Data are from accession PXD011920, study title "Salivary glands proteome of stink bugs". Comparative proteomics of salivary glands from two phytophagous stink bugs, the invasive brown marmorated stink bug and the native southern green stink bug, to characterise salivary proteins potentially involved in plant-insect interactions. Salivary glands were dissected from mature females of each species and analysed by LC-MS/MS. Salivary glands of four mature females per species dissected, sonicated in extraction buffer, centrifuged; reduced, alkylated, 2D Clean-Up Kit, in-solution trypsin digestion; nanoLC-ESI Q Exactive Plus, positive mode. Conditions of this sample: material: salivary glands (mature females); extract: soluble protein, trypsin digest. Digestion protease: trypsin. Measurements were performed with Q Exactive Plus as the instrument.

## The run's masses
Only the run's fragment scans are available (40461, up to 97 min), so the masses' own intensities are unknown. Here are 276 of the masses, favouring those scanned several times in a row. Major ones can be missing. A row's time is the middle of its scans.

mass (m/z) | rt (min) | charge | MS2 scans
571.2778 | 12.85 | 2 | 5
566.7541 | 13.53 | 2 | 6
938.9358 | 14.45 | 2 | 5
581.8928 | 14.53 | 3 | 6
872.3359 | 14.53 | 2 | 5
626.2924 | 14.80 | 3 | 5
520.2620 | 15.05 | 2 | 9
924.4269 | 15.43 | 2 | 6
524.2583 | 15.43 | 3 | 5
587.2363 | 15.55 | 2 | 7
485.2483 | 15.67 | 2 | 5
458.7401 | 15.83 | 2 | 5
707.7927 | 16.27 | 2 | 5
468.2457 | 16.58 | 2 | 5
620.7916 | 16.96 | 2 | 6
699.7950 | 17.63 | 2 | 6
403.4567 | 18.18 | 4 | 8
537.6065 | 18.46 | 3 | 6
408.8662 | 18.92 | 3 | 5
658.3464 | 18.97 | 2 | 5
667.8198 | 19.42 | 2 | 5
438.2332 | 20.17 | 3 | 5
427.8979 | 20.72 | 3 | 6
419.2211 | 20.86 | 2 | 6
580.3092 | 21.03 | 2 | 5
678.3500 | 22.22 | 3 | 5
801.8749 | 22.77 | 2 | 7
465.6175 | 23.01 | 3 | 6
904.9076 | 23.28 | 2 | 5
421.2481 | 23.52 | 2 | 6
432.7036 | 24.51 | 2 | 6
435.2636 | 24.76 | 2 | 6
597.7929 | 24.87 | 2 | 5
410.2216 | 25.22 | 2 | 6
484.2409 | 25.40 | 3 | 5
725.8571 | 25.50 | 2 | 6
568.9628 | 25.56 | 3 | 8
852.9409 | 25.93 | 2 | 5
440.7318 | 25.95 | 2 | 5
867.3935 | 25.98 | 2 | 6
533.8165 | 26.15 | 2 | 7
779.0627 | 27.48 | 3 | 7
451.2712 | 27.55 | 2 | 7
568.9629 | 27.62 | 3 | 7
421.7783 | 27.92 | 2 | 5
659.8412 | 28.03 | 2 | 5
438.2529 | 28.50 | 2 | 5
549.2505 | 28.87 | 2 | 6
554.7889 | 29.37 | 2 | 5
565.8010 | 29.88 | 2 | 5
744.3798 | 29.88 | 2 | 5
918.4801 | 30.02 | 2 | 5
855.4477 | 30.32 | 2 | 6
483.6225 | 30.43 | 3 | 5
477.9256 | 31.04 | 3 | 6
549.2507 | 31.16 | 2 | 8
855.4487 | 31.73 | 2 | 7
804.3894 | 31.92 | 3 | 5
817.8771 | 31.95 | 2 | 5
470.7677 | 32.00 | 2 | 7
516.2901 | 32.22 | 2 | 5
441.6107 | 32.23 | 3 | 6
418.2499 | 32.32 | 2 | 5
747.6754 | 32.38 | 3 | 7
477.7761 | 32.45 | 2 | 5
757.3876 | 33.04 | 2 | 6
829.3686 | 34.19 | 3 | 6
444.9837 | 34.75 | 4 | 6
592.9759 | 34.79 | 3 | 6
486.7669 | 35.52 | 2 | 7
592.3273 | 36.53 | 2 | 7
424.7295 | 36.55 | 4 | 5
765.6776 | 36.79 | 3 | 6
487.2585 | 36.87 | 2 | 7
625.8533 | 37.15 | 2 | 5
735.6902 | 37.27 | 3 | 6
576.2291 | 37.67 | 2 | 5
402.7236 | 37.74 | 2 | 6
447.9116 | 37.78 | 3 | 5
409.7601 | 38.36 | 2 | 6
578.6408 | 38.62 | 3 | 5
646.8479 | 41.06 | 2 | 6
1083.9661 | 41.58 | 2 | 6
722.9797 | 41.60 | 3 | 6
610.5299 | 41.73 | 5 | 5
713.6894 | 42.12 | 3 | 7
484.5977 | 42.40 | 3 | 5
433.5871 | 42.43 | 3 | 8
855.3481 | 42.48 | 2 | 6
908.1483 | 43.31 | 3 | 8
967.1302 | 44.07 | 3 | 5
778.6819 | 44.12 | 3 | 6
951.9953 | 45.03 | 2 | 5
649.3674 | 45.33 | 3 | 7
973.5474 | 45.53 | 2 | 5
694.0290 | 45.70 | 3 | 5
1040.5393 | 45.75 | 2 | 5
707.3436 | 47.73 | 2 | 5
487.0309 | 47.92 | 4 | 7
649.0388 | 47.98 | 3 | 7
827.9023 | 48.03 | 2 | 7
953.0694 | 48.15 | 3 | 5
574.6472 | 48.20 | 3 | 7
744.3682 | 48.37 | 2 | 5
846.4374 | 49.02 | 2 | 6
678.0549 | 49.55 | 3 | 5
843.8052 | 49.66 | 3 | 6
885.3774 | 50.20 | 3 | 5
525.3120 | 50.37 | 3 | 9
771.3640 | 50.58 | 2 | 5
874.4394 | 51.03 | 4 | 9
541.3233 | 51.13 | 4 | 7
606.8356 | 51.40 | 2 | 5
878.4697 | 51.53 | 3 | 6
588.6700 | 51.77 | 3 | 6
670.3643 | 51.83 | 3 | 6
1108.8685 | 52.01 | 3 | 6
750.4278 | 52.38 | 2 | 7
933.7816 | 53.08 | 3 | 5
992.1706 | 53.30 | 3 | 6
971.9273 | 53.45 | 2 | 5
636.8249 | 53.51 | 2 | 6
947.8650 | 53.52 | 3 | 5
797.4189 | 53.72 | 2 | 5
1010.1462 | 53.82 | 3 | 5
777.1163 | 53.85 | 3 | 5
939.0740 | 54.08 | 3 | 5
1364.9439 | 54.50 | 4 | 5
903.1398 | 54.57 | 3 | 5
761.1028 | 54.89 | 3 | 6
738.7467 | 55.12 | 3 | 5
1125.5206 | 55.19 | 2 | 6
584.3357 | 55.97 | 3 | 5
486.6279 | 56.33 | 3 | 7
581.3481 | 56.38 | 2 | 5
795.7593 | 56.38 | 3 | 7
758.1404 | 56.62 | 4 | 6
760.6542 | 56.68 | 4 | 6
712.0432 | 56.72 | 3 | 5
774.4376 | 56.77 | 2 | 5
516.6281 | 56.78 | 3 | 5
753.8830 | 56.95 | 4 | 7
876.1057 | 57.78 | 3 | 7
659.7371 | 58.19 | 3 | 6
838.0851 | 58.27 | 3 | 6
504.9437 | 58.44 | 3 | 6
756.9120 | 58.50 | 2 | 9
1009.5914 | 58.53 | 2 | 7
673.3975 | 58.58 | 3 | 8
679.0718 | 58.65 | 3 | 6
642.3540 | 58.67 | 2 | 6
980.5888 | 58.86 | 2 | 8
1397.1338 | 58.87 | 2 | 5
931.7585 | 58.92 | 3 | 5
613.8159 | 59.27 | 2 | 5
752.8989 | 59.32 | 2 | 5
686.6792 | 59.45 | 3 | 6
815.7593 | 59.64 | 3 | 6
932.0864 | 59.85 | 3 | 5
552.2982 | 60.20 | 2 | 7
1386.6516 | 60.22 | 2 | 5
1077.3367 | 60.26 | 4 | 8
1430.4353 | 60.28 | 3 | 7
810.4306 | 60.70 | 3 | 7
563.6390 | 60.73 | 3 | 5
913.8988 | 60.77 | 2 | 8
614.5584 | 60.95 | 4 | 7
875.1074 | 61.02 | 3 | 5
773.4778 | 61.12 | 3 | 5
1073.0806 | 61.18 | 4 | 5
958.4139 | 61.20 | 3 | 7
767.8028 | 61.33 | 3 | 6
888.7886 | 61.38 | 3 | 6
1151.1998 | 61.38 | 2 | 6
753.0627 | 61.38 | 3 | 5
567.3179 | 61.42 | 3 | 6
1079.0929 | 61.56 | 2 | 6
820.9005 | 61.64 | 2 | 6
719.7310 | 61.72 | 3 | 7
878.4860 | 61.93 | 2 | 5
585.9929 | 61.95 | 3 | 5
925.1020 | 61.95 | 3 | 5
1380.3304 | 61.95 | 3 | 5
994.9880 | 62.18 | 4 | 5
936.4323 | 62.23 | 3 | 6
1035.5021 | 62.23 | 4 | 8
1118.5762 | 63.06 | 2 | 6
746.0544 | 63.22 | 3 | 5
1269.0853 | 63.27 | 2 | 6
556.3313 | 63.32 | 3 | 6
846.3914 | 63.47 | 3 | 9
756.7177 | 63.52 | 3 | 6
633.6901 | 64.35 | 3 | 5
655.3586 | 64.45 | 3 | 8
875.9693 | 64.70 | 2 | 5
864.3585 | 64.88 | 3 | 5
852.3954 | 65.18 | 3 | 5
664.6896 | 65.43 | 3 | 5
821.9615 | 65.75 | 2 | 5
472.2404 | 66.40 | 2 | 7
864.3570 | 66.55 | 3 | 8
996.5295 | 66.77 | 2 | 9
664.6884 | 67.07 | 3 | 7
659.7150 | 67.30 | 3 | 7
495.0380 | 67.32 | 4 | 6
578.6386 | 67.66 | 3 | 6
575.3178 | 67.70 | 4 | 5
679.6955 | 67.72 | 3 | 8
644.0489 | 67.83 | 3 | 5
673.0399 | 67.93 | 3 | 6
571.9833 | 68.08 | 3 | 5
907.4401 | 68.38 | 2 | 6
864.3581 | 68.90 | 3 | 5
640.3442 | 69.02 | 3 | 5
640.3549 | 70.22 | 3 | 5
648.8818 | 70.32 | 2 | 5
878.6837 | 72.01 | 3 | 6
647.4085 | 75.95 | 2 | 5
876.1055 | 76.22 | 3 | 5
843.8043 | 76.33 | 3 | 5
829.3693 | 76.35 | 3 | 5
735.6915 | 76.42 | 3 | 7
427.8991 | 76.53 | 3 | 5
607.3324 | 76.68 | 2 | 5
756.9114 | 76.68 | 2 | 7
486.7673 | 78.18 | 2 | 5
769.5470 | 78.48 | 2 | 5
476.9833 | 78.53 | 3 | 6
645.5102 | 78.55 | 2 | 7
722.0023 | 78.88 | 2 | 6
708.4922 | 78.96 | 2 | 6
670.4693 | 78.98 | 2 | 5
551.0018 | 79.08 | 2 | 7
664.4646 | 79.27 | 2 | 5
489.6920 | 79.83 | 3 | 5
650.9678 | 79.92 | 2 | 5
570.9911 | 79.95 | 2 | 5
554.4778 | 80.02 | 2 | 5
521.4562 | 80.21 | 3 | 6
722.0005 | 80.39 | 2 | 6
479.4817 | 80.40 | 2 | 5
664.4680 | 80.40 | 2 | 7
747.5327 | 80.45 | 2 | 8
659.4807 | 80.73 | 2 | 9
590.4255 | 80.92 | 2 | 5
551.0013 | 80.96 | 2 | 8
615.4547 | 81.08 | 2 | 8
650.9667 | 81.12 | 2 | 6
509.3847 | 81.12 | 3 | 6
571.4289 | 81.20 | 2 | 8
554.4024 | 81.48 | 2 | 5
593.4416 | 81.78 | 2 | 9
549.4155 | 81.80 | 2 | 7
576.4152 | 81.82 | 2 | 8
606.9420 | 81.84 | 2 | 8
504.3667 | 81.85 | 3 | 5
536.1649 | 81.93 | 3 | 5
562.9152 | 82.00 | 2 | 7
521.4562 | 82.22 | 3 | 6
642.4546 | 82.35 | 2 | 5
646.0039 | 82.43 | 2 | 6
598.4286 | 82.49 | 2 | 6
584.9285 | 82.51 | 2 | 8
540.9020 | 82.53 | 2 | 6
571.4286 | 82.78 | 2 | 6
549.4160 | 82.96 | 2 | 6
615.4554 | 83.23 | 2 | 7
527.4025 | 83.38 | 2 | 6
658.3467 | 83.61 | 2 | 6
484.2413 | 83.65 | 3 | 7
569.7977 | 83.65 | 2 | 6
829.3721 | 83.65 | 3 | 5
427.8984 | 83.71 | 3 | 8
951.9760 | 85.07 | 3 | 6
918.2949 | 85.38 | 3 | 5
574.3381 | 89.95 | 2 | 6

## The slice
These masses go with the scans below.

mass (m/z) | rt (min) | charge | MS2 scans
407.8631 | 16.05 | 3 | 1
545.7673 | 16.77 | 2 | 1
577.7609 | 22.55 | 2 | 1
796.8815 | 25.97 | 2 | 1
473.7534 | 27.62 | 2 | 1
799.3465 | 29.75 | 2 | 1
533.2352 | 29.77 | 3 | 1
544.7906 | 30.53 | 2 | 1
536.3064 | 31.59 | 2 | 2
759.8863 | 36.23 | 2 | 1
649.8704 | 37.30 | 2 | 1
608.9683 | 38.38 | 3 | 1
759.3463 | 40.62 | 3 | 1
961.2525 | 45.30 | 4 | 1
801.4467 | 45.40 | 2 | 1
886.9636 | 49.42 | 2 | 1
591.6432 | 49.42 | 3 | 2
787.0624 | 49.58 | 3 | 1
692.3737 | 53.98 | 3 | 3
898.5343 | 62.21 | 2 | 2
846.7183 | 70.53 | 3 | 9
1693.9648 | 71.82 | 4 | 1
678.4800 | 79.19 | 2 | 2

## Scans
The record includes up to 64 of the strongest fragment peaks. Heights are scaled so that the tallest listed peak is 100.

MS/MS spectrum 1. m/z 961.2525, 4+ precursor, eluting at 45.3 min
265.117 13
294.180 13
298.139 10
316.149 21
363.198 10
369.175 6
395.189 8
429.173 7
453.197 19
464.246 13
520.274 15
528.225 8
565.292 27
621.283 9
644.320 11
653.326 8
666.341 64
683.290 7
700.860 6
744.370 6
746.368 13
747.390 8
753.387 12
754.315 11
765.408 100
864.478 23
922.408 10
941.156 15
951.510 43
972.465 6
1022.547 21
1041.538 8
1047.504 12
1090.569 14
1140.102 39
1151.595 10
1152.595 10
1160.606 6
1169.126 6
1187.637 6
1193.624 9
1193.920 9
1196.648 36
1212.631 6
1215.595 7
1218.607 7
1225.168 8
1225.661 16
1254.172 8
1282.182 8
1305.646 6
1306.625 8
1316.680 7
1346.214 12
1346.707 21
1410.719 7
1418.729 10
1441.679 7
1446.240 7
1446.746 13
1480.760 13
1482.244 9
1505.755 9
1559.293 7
Match: TYVTERPVNSASISPILDHVVLGGGQEASVVTTTSTR (high, 99%)
Labelled peaks: 265.117 [b2]; 363.198 [y3]; 464.246 [y4]; 565.292 [y5]; 644.320 [b12-H2O 2+]; 653.326 [b12 2+]; 666.341 [y6]; 700.860 [b13-H2O 2+]; 744.370 [b14-H2O 2+]; 747.390 [y22 3+]; 753.387 [b14 2+]; 765.408 [y7]; 864.478 [y8]; 951.510 [y9]; 1022.547 [y10]; 1090.569 [b20 2+]; 1140.102 [b21 2+]; 1151.595 [y11]; 1152.595 [y11 13C]; 1160.606 [b34 3+]; 1169.126 [y23 2+]; 1187.637 [b22-H2O 2+]; 1196.648 [b22 2+]; 1212.631 [y24 2+]; 1218.607 [b11]; 1225.168 [b23 2+]; 1225.661 [b23 2+ 13C]; 1282.182 [b25 2+]; 1305.646 [b12]; 1346.214 [b26 2+]; 1346.707 [b26 2+ 13C]; 1410.719 [b27 2+]; 1418.729 [b13]; 1446.240 [b28 2+]; 1446.746 [b28 2+ 13C]; 1480.760 [b29-H2O 2+]; 1505.755 [b14]

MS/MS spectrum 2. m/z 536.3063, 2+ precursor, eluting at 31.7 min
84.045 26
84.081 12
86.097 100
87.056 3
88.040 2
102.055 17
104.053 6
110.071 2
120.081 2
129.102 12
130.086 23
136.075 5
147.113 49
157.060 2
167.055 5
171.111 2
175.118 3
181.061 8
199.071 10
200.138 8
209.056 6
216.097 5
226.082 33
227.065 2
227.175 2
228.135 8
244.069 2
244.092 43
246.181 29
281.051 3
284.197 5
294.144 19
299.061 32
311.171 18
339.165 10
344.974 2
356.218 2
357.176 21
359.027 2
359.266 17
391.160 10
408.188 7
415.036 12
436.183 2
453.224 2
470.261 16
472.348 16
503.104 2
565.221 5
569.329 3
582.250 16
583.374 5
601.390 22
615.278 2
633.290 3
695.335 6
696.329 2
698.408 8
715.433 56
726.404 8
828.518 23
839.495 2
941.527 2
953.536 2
Match: ENINELLVK (high, 99%)
Labelled peaks: 84.045 [imm E-H2O]; 84.081 [imm K-NH3]; 86.097 [imm L/I]; 87.056 [imm N]; 102.055 [a1]; 129.102 [y1-H2O]; 130.086 [y1-NH3]; 147.113 [y1]; 200.138 [internal-NI-CO]; 216.097 [a2]; 226.082 [b2-H2O]; 227.065 [b2-NH3]; 227.175 [internal-LL]; 228.135 [internal-NI]; 244.092 [b2]; 246.181 [y2]; 339.165 [b3-H2O]; 356.218 [internal-ELL]; 357.176 [b3]; 359.266 [y3]; 470.261 [internal-INEL]; 472.348 [y4]; 582.250 [b5-H2O]; 601.390 [y5]; 695.335 [b6-H2O]; 698.408 [y6-NH3]; 715.433 [y6]; 828.518 [y7]

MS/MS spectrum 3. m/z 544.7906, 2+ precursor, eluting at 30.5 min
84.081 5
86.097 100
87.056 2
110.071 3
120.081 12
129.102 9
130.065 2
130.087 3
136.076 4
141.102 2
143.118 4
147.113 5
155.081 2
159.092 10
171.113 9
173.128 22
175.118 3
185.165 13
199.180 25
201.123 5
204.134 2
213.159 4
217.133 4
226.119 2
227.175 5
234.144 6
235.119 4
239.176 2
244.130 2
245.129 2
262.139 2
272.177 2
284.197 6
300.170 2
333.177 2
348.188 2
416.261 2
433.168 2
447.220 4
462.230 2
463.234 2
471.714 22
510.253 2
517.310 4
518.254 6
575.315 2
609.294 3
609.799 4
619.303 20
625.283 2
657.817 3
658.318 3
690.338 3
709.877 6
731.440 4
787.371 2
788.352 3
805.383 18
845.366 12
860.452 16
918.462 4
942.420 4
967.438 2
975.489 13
Match: IGLWTANADK (high, 99%)
Labelled peaks: 84.081 [imm K-NH3]; 86.097 [imm L/I]; 87.056 [imm N]; 129.102 [y1-H2O]; 130.087 [y1-NH3]; 143.118 [a2]; 147.113 [y1]; 159.092 [imm W]; 171.113 [b2]; 244.130 [y2-H2O]; 262.139 [y2]; 272.177 [internal-LW-CO]; 284.197 [b3]; 300.170 [internal-LW]; 333.177 [y3]; 447.220 [y4]; 518.254 [y5]; 619.303 [y6]; 787.371 [y7-H2O]; 788.352 [y7-NH3]; 805.383 [y7]; 918.462 [y8]; 975.489 [y9]

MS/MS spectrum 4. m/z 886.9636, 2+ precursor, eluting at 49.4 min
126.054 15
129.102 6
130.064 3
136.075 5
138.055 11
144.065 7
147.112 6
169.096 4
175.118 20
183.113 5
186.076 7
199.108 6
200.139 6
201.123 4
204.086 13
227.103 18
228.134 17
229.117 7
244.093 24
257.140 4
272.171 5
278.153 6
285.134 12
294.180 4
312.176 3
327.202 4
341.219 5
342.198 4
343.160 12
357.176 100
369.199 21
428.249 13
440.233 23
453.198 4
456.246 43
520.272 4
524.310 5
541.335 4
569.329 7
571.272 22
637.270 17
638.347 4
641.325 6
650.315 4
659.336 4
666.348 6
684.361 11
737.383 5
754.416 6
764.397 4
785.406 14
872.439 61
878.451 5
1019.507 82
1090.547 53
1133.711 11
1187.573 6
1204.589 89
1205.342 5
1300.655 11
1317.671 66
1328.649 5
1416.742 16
Match: LDQVLNAFSTIMAGHR (high, 99%)
Labelled peaks: 175.118 [y1]; 200.139 [internal-QV-CO]; 201.123 [a2]; 228.134 [internal-QV]; 229.117 [b2]; 244.093 [internal-DQ]; 312.176 [y2]; 327.202 [internal-VLN]; 341.219 [internal-QVL]; 343.160 [internal-DQV]; 357.176 [b3]; 369.199 [y3]; 428.249 [a4]; 440.233 [y4]; 456.246 [b4]; 541.335 [a5]; 569.329 [b5]; 571.272 [y5]; 659.336 [y12 2+]; 666.348 [b6-NH3]; 684.361 [y6]; 737.383 [b7-NH3]; 754.416 [b7]; 764.397 [y14-NH3 2+]; 785.406 [y7]; 872.439 [y8]; 878.451 [prec-NH3 2+]; 1019.507 [y9]; 1090.547 [y10]; 1187.573 [y11-NH3]; 1204.589 [y11]; 1300.655 [y12-NH3]; 1317.671 [y12]; 1416.742 [y13]

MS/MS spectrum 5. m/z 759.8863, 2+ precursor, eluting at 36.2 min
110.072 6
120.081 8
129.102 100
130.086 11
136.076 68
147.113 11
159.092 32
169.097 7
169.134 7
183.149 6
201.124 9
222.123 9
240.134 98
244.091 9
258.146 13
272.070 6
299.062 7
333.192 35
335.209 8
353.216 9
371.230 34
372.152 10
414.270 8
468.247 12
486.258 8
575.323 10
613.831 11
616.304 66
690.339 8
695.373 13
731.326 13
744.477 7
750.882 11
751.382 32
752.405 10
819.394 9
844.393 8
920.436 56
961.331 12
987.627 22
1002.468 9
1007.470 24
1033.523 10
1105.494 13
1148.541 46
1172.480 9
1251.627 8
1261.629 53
Match: EKLDITEDELWK (high, 99%)
Labelled peaks: 129.102 [y1-H2O]; 130.086 [y1-NH3]; 147.113 [y1]; 159.092 [imm W]; 240.134 [b2-H2O]; 258.146 [b2]; 333.192 [y2]; 353.216 [b3-H2O]; 371.230 [b3]; 468.247 [b4-H2O]; 486.258 [b4]; 575.323 [y4]; 690.339 [y5]; 695.373 [y11 2+]; 750.882 [prec-H2O 2+]; 751.382 [prec-NH3 2+]; 819.394 [y6]; 920.436 [y7]; 1033.523 [y8]; 1148.541 [y9]; 1261.629 [y10]

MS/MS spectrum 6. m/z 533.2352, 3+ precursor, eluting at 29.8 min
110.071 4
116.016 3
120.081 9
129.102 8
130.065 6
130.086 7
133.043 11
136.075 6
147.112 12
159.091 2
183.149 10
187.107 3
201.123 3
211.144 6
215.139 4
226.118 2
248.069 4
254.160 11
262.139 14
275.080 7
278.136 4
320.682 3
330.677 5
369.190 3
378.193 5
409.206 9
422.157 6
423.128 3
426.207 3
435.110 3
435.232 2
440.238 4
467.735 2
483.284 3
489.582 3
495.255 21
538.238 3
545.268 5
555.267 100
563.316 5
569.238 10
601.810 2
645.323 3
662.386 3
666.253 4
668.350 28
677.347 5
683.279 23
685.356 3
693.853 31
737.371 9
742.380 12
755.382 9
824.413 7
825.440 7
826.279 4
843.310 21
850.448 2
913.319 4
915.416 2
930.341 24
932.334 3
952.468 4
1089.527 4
Match: RPWDISC[+57.0215]NC[+57.0215]FDK (high, 99%)
Labelled peaks: 120.081 [imm F]; 129.102 [y1-H2O]; 130.086 [y1-NH3]; 133.043 [imm C(cam)]; 147.112 [y1]; 159.091 [imm W]; 201.123 [internal-IS]; 248.069 [internal-SC[+57.0215]]; 254.160 [b2]; 262.139 [y2]; 275.080 [internal-C[+57.0215]N]; 278.136 [b4 2+]; 369.190 [b6-H2O 2+]; 378.193 [b6 2+]; 409.206 [y3]; 422.157 [y6 2+]; 435.110 [internal-C[+57.0215]NC[+57.0215]]; 440.238 [b3]; 538.238 [b4-NH3]; 555.267 [b4]; 569.238 [y4]; 666.253 [y5-NH3]; 668.350 [b5]; 683.279 [y5]; 737.371 [b6-H2O]; 755.382 [b6]; 826.279 [y6-NH3]; 843.310 [y6]; 913.319 [y7-NH3]; 915.416 [b7]; 930.341 [y7]
Probable second peptide in the scan: IPPSIHQFSQSLDK/3 at m/z 532.95, with 211.144 [b2]; 677.347 [y6]; 824.413 [y7]; 952.468 [y8]; 1089.527 [y9]

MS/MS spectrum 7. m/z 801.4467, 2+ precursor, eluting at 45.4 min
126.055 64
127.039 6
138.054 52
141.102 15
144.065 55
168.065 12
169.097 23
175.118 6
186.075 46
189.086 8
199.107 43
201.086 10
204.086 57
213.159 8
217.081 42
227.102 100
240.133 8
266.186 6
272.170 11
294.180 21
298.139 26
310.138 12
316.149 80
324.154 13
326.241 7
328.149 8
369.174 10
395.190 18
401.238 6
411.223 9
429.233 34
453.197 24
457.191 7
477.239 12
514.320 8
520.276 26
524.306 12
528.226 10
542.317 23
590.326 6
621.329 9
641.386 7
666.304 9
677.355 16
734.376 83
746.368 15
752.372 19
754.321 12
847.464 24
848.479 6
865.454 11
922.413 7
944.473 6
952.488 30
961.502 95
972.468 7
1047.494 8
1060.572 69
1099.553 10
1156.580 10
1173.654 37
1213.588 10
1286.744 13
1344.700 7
Match: SEVLLVNIGSLSTGGR (high, 99%)
Labelled peaks: 175.118 [y1]; 189.086 [a2]; 213.159 [internal-VL]; 217.081 [b2]; 298.139 [b3-H2O]; 316.149 [b3]; 326.241 [internal-VLL]; 401.238 [a4]; 411.223 [b4-H2O]; 429.233 [b4]; 477.239 [y5]; 514.320 [a5]; 524.306 [b5-H2O]; 542.317 [b5]; 590.326 [y6]; 641.386 [b6]; 677.355 [y7]; 734.376 [y8]; 847.464 [y9]; 944.473 [y10-NH3]; 961.502 [y10]; 1060.572 [y11]; 1173.654 [y12]; 1286.744 [y13]

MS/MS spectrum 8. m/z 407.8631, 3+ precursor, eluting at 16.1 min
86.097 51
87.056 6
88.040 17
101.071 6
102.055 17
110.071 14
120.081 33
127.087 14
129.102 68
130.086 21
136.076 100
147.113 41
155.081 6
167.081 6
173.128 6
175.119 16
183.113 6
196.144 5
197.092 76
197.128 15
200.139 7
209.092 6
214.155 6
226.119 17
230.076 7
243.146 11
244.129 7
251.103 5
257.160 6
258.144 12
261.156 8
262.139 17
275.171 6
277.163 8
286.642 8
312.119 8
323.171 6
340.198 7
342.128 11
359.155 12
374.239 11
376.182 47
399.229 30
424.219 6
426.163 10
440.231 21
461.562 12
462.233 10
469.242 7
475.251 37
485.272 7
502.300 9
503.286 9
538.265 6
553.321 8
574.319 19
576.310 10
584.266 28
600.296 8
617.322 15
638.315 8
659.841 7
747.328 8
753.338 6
Match: KNPEDYVNDK (high, 99%)
Labelled peaks: 87.056 [imm N]; 88.040 [imm D]; 102.055 [imm E]; 129.102 [y1-H2O]; 130.086 [y1-NH3]; 136.076 [imm Y]; 147.113 [y1]; 226.119 [b2-NH3]; 243.146 [b2]; 244.129 [y2-H2O]; 262.139 [y2]; 323.171 [b3-NH3]; 340.198 [b3]; 342.128 [internal-PED]; 359.155 [y3-NH3]; 376.182 [y3]; 469.242 [b4]; 475.251 [y4]; 584.266 [b5]; 638.315 [y5]; 747.328 [b6]; 753.338 [y6]

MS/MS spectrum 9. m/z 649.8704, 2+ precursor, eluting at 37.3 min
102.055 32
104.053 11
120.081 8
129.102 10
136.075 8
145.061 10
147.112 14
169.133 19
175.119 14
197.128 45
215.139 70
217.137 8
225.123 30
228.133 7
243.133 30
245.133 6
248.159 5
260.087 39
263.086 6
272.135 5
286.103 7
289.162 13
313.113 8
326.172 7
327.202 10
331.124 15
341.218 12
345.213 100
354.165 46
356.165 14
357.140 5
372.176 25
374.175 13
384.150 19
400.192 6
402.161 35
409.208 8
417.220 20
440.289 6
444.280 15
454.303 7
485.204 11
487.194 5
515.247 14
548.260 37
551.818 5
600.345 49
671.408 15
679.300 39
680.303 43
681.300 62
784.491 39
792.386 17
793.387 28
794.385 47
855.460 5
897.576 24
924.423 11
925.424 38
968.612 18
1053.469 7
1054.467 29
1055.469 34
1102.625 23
Match: SGDAAIINLVPTK (high, 99%)
Labelled peaks: 129.102 [y1-H2O]; 145.061 [b2]; 147.112 [y1]; 248.159 [y2]; 260.087 [b3]; 313.113 [b4-H2O]; 327.202 [y3-H2O]; 331.124 [b4]; 341.218 [internal-IIN]; 345.213 [y3]; 384.150 [b5-H2O]; 402.161 [b5]; 440.289 [y8-H2O 2+]; 444.280 [y4]; 454.303 [internal-IINL]; 515.247 [b6]; 671.408 [y6]; 784.491 [y7]; 855.460 [b9]; 897.576 [y8]; 968.612 [y9]

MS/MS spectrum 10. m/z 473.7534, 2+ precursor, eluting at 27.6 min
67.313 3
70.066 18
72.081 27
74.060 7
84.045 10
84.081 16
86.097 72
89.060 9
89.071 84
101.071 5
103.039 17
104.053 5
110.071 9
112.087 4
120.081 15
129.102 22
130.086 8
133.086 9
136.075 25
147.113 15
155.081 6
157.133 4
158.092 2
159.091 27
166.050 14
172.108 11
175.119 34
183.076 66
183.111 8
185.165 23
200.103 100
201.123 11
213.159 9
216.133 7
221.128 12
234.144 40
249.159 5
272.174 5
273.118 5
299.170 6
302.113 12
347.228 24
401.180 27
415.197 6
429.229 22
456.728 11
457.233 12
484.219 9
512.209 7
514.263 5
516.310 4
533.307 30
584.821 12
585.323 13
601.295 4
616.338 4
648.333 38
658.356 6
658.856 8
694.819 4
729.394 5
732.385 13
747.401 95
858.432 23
Match: AQVDWLSK (high, 99%)
Labelled peaks: 72.081 [imm V]; 84.045 [imm Q-NH3]; 84.081 [imm K-NH3]; 86.097 [imm L/I]; 101.071 [imm Q]; 129.102 [y1-H2O]; 130.086 [y1-NH3]; 147.113 [y1]; 159.091 [imm W]; 172.108 [a2]; 183.076 [b2-NH3]; 183.111 [internal-LS-H2O]; 200.103 [b2]; 201.123 [internal-LS]; 216.133 [y2-H2O]; 234.144 [y2]; 299.170 [b3]; 302.113 [internal-DW]; 347.228 [y3]; 401.180 [internal-VDW]; 415.197 [internal-DWL]; 429.229 [y7-H2O 2+]; 514.263 [internal-VDWL]; 533.307 [y4]; 648.333 [y5]; 729.394 [y6-H2O]; 747.401 [y6]; 858.432 [y7-NH3]

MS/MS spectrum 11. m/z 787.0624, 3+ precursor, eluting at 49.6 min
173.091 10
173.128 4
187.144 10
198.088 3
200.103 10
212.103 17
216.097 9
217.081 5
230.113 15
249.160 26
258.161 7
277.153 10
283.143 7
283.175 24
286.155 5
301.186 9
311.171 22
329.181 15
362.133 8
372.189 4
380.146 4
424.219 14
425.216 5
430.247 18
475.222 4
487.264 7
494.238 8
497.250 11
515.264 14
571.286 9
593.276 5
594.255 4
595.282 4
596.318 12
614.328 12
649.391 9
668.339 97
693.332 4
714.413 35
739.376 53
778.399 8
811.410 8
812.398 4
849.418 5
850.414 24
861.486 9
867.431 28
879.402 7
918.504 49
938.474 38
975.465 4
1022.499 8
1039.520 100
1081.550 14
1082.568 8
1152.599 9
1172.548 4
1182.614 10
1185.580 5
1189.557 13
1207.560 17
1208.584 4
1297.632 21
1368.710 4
Match: AGTVWVNTYNTITAQAPFGGYK (high, 99%)
Labelled peaks: 173.091 [internal-TA]; 198.088 [internal-NT-H2O]; 200.103 [internal-AQ]; 212.103 [b3-H2O]; 216.097 [internal-NT]; 230.113 [b3]; 258.161 [internal-VW-CO]; 286.155 [internal-VW]; 301.186 [a4]; 311.171 [b4-H2O]; 329.181 [b4]; 372.189 [internal-TAQA]; 424.219 [y4]; 487.264 [a5]; 497.250 [b5-H2O]; 515.264 [b5]; 571.286 [y5]; 596.318 [b6-H2O]; 614.328 [b6]; 668.339 [y6]; 739.376 [y7]; 811.410 [b8-H2O]; 812.398 [b8-NH3]; 850.414 [y8-NH3]; 867.431 [y8]; 938.474 [y9]; 975.465 [b9-NH3]; 1022.499 [y10-NH3]; 1039.520 [y10]; 1152.599 [y11]; 1189.557 [b11-H2O]; 1207.560 [b11]

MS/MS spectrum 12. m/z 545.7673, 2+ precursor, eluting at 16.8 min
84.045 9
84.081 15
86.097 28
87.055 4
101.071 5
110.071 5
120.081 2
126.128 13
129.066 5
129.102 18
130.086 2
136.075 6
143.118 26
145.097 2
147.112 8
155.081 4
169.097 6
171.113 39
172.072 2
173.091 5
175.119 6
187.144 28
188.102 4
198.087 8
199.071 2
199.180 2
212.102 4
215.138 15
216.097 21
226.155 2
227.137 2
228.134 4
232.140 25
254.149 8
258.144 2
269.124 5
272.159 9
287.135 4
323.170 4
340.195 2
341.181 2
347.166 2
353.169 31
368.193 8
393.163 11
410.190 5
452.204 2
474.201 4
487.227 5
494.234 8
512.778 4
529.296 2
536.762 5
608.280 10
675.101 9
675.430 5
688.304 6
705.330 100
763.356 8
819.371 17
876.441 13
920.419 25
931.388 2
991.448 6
Match: VATNPNFDGR (high, 99%)
Labelled peaks: 87.055 [imm N]; 120.081 [imm F]; 143.118 [a2]; 145.097 [internal-AT-CO]; 155.081 [internal-AT-H2O]; 171.113 [b2]; 173.091 [internal-AT]; 175.119 [y1]; 188.102 [internal-TN-CO]; 198.087 [internal-TN-H2O]; 212.102 [internal-NP]; 216.097 [internal-TN]; 232.140 [y2]; 254.149 [b3-H2O]; 269.124 [internal-ATN-H2O]; 272.159 [b3]; 287.135 [internal-ATN]; 347.166 [y3]; 353.169 [y6 2+]; 368.193 [b4-H2O]; 410.190 [y7 2+]; 452.204 [y8-NH3 2+]; 474.201 [internal-PNFD]; 487.227 [y9-H2O 2+]; 494.234 [y4]; 536.762 [prec-H2O 2+]; 608.280 [y5]; 688.304 [y6-NH3]; 705.330 [y6]; 819.371 [y7]; 920.419 [y8]; 991.448 [y9]

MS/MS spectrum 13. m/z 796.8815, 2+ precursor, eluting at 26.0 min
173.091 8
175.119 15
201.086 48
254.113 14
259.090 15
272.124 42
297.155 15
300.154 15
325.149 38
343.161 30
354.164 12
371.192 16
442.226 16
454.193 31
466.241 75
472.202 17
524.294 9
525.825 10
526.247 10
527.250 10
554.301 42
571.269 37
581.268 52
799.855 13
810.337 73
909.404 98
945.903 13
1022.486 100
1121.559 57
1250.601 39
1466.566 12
Match: EAAAEVIVNDN[+0.9840]GAYR (high, 99%)
Labelled peaks: 173.091 [a2]; 175.119 [y1]; 201.086 [b2]; 254.113 [b3-H2O]; 272.124 [b3]; 300.154 [internal-AEV]; 325.149 [b4-H2O]; 343.161 [b4]; 371.192 [internal-AAEV]; 442.226 [internal-IVND]; 454.193 [b5-H2O]; 466.241 [y4]; 472.202 [b5]; 571.269 [b6]; 581.268 [y5]; 810.337 [y7]; 909.404 [y8]; 1022.486 [y9]; 1121.559 [y10]; 1250.601 [y11]

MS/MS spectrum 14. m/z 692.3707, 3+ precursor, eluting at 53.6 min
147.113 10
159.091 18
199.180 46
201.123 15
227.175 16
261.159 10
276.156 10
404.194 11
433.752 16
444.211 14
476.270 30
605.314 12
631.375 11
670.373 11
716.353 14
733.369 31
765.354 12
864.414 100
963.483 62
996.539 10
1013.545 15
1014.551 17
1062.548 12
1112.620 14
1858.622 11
Match: ILLTNDLTEVVMQESIEK (high, 99%)
Labelled peaks: 147.113 [y1]; 199.180 [a2]; 201.123 [internal-SI]; 227.175 [b2]; 276.156 [y2]; 444.211 [internal-LTND]; 476.270 [y4]; 605.314 [y5]; 670.373 [b6]; 716.353 [y6-NH3]; 733.369 [y6]; 864.414 [y7]; 963.483 [y8]; 1013.545 [b9]; 1014.551 [b9 13C]; 1062.548 [y9]; 1112.620 [b10]

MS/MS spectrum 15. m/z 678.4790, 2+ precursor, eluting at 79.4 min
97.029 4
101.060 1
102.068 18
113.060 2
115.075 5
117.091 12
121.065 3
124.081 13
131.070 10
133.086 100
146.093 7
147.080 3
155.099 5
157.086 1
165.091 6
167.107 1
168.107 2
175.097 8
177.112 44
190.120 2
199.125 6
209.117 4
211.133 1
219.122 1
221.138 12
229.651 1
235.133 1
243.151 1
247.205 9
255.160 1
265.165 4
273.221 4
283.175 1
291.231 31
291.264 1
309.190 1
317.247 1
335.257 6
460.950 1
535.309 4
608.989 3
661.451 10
Match: no peptide assigned

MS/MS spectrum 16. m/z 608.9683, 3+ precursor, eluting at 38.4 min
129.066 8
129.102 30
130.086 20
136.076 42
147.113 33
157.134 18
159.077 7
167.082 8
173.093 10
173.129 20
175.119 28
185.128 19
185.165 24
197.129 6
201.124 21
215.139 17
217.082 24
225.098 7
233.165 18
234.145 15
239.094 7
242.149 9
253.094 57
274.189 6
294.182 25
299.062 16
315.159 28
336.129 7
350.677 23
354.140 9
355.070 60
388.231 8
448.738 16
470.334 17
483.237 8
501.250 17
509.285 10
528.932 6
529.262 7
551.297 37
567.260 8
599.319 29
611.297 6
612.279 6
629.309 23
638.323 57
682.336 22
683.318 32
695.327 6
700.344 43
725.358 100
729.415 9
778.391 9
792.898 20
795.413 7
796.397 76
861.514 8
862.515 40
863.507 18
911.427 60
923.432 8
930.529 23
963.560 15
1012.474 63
Match: QMLQQALTDASSYNVR (high, 99%)
Labelled peaks: 136.076 [imm Y]; 157.134 [internal-AL-CO]; 159.077 [internal-AS]; 175.119 [y1]; 185.128 [internal-AL]; 197.129 [internal-LT-H2O]; 215.139 [internal-LT]; 217.082 [internal-TD]; 242.149 [internal-LQ]; 274.189 [y2]; 388.231 [y3]; 483.237 [b4-H2O]; 501.250 [b4]; 551.297 [y4]; 611.297 [b5-H2O]; 612.279 [b5-NH3]; 629.309 [b5]; 638.323 [y5]; 682.336 [b6-H2O]; 683.318 [b6-NH3]; 700.344 [b6]; 725.358 [y6]; 778.391 [y7-H2O]; 795.413 [b7-H2O]; 796.397 [y7]; 911.427 [y8]; 1012.474 [y9]

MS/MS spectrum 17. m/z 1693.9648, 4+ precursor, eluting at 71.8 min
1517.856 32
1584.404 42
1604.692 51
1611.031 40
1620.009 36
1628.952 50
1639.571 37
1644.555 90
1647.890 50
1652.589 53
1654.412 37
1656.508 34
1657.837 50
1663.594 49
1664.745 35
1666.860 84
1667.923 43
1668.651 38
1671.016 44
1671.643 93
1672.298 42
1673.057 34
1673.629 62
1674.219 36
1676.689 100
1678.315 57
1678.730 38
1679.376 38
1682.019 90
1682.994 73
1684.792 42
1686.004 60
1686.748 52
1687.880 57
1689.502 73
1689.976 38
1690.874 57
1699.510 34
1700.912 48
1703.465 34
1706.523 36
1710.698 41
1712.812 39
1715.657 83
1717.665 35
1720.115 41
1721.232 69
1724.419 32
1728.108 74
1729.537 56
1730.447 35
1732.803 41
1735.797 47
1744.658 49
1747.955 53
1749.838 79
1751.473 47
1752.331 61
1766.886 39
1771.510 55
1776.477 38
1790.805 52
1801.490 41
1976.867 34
Match: unassigned

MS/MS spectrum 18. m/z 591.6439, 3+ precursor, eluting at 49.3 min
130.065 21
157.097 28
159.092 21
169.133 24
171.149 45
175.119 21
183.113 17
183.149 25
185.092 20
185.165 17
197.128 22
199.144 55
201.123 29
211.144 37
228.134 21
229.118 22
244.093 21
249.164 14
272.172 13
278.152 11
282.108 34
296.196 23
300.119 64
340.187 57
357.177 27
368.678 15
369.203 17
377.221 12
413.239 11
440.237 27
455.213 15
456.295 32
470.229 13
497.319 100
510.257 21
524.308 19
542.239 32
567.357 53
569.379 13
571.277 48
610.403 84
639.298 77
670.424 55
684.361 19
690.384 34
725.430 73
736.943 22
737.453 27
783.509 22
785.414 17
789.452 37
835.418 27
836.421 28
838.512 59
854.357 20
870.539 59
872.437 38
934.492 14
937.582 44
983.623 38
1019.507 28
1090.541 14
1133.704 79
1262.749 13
Same neutral mass as scan 4, at another charge and at about the same time. Shared peaks include scan 4's y3, y4, y5, y6, y7, y8, y9 and y10.
Match: LDQVLNAFSTIMAGHR (high, 99%)
Labelled peaks: 175.119 [y1]; 201.123 [a2]; 229.118 [b2]; 357.177 [b3]; 369.203 [y3]; 440.237 [y4]; 510.257 [y9 2+]; 571.277 [y5]; 684.361 [y6]; 785.414 [y7]; 872.437 [y8]; 1019.507 [y9]; 1090.541 [y10]

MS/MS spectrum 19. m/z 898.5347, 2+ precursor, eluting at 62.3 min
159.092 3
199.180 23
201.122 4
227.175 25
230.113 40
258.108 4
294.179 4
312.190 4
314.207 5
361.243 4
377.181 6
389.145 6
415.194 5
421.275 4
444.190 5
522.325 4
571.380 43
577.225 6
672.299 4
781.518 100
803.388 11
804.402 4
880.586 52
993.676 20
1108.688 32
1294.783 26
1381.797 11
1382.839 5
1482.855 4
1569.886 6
Match: LLSTSWDIVPLPLTIK (high, 99%)
Labelled peaks: 159.092 [imm W]; 199.180 [a2]; 201.122 [internal-LS]; 227.175 [b2]; 294.179 [internal-PLT-H2O]; 312.190 [internal-PLT]; 314.207 [b3]; 361.243 [y3]; 389.145 [internal-SWD]; 415.194 [internal-WDI]; 522.325 [internal-PLPLT]; 571.380 [y5]; 781.518 [y7]; 803.388 [b7]; 880.586 [y8]; 993.676 [y9]; 1108.688 [y10]; 1294.783 [y11]; 1381.797 [y12]; 1482.855 [y13]; 1569.886 [y14]

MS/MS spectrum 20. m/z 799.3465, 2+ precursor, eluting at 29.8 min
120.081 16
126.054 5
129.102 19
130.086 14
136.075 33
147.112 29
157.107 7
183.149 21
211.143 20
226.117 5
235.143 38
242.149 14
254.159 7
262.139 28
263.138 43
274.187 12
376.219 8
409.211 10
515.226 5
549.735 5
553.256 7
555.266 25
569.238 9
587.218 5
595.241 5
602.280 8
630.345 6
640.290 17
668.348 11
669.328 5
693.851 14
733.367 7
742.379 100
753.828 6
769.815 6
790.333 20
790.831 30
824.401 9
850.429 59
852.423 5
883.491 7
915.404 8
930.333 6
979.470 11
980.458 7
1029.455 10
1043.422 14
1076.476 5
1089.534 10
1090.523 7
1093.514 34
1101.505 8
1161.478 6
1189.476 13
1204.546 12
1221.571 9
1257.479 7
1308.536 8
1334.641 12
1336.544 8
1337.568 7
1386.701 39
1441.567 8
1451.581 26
Same neutral mass as scan 6, at another charge and at about the same time. Recurring here: that scan's b4, b5, b7, y1, y2, y3, y4 and y7.
Match: RPWDISC[+57.0215]NC[+57.0215]FDK (high, 99%)
Labelled peaks: 120.081 [imm F]; 129.102 [y1-H2O]; 130.086 [y1-NH3]; 147.112 [y1]; 254.159 [b2]; 262.139 [y2]; 409.211 [y3]; 515.226 [b8 2+]; 555.266 [b4]; 569.238 [y4]; 595.241 [b9 2+]; 668.348 [b5]; 790.333 [prec-H2O 2+]; 790.831 [prec-NH3 2+]; 915.404 [b7]; 930.333 [y7]; 1029.455 [b8]; 1043.422 [y8]; 1161.478 [a9]; 1189.476 [b9]; 1336.544 [b10]; 1441.567 [y11]; 1451.581 [b11]

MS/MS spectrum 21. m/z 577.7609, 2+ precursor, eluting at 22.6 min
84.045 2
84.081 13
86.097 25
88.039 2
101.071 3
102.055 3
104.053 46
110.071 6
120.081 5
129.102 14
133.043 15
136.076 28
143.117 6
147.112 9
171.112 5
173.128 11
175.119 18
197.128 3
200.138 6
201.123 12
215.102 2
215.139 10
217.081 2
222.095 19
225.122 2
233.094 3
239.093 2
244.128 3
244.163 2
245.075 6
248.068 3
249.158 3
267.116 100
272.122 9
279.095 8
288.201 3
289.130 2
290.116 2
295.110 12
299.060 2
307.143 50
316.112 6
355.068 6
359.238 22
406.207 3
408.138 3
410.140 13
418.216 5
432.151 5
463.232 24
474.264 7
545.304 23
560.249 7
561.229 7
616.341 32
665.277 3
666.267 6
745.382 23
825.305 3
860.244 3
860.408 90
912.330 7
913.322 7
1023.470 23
Match: MYDEAADAIR (high, 99%)
Labelled peaks: 84.045 [imm E-H2O]; 86.097 [imm L/I]; 88.039 [imm D]; 102.055 [imm E]; 104.053 [imm M]; 136.076 [imm Y]; 175.119 [y1]; 217.081 [internal-DE-CO]; 245.075 [internal-DE]; 267.116 [a2]; 272.122 [internal-EAA]; 279.095 [internal-YD]; 288.201 [y2]; 295.110 [b2]; 316.112 [internal-DEA]; 359.238 [y3]; 408.138 [internal-YDE]; 410.140 [b3]; 474.264 [y4]; 545.304 [y5]; 616.341 [y6]; 745.382 [y7]; 860.408 [y8]; 1023.470 [y9]

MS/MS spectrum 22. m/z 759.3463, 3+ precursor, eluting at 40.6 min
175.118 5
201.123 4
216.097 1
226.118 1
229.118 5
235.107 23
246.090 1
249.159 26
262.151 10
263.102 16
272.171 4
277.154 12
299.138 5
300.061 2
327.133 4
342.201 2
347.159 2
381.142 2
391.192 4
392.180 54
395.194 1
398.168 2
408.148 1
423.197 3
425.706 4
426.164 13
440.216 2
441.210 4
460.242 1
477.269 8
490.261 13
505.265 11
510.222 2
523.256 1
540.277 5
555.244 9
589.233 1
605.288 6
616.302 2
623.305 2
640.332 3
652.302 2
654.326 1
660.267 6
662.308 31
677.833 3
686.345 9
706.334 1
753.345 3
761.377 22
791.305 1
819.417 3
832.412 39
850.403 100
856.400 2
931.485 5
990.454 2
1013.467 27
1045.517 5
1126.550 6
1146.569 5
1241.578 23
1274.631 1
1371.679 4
Match: DFYYAMNPGATNVAVGDVSER (high, 99%)
Labelled peaks: 175.118 [y1]; 226.118 [internal-PGA]; 235.107 [a2]; 263.102 [b2]; 391.192 [y3]; 398.168 [a3]; 408.148 [b3-H2O]; 426.164 [b3]; 441.210 [internal-PGATN]; 490.261 [y4]; 540.277 [internal-PGATNV]; 589.233 [b4]; 605.288 [y5]; 660.267 [b5]; 662.308 [y6]; 677.833 [y14-NH3 2+]; 686.345 [y14 2+]; 753.345 [prec-H2O 3+]; 761.377 [y7]; 791.305 [b6]; 832.412 [y8]; 931.485 [y9]; 1045.517 [y10]; 1146.569 [y11]; 1274.631 [y13]; 1371.679 [y14]
Probable second peptide in the scan: YIDLYPTFQDSR/2 at m/z 759.37, with 262.151 [y2]; 277.154 [b2]; 392.180 [b3]; 505.265 [b4]; 652.302 [y5]; 850.403 [y7]; 1013.467 [y8]; 1126.550 [y9]; 1241.578 [y10]

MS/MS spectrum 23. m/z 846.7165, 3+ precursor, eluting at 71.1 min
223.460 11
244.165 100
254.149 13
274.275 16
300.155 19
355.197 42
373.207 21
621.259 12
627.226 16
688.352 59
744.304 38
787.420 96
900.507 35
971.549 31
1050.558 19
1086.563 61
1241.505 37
Match: unassigned

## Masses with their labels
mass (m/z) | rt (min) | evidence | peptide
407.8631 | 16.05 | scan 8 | KNPEDYVNDK
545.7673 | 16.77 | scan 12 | VATNPNFDGR
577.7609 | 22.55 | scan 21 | MYDEAADAIR
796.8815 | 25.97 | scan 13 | EAAAEVIVNDN[+0.9840]GAYR
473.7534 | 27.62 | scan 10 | AQVDWLSK
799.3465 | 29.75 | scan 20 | RPWDISC[+57.0215]NC[+57.0215]FDK
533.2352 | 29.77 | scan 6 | RPWDISC[+57.0215]NC[+57.0215]FDK
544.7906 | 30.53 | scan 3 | IGLWTANADK
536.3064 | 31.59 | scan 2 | ENINELLVK
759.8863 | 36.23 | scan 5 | EKLDITEDELWK
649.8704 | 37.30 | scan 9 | SGDAAIINLVPTK
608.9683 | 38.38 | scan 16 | QMLQQALTDASSYNVR
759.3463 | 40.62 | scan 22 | DFYYAMNPGATNVAVGDVSER
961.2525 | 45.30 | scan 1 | TYVTERPVNSASISPILDHVVLGGGQEASVVTTTSTR
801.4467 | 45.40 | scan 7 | SEVLLVNIGSLSTGGR
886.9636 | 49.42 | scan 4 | LDQVLNAFSTIMAGHR
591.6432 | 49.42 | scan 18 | LDQVLNAFSTIMAGHR
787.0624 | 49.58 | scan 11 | AGTVWVNTYNTITAQAPFGGYK
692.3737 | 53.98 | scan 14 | ILLTNDLTEVVMQESIEK
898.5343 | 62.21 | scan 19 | LLSTSWDIVPLPLTIK
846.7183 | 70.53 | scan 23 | unknown
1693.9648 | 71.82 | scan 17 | unknown
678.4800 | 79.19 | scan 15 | unknown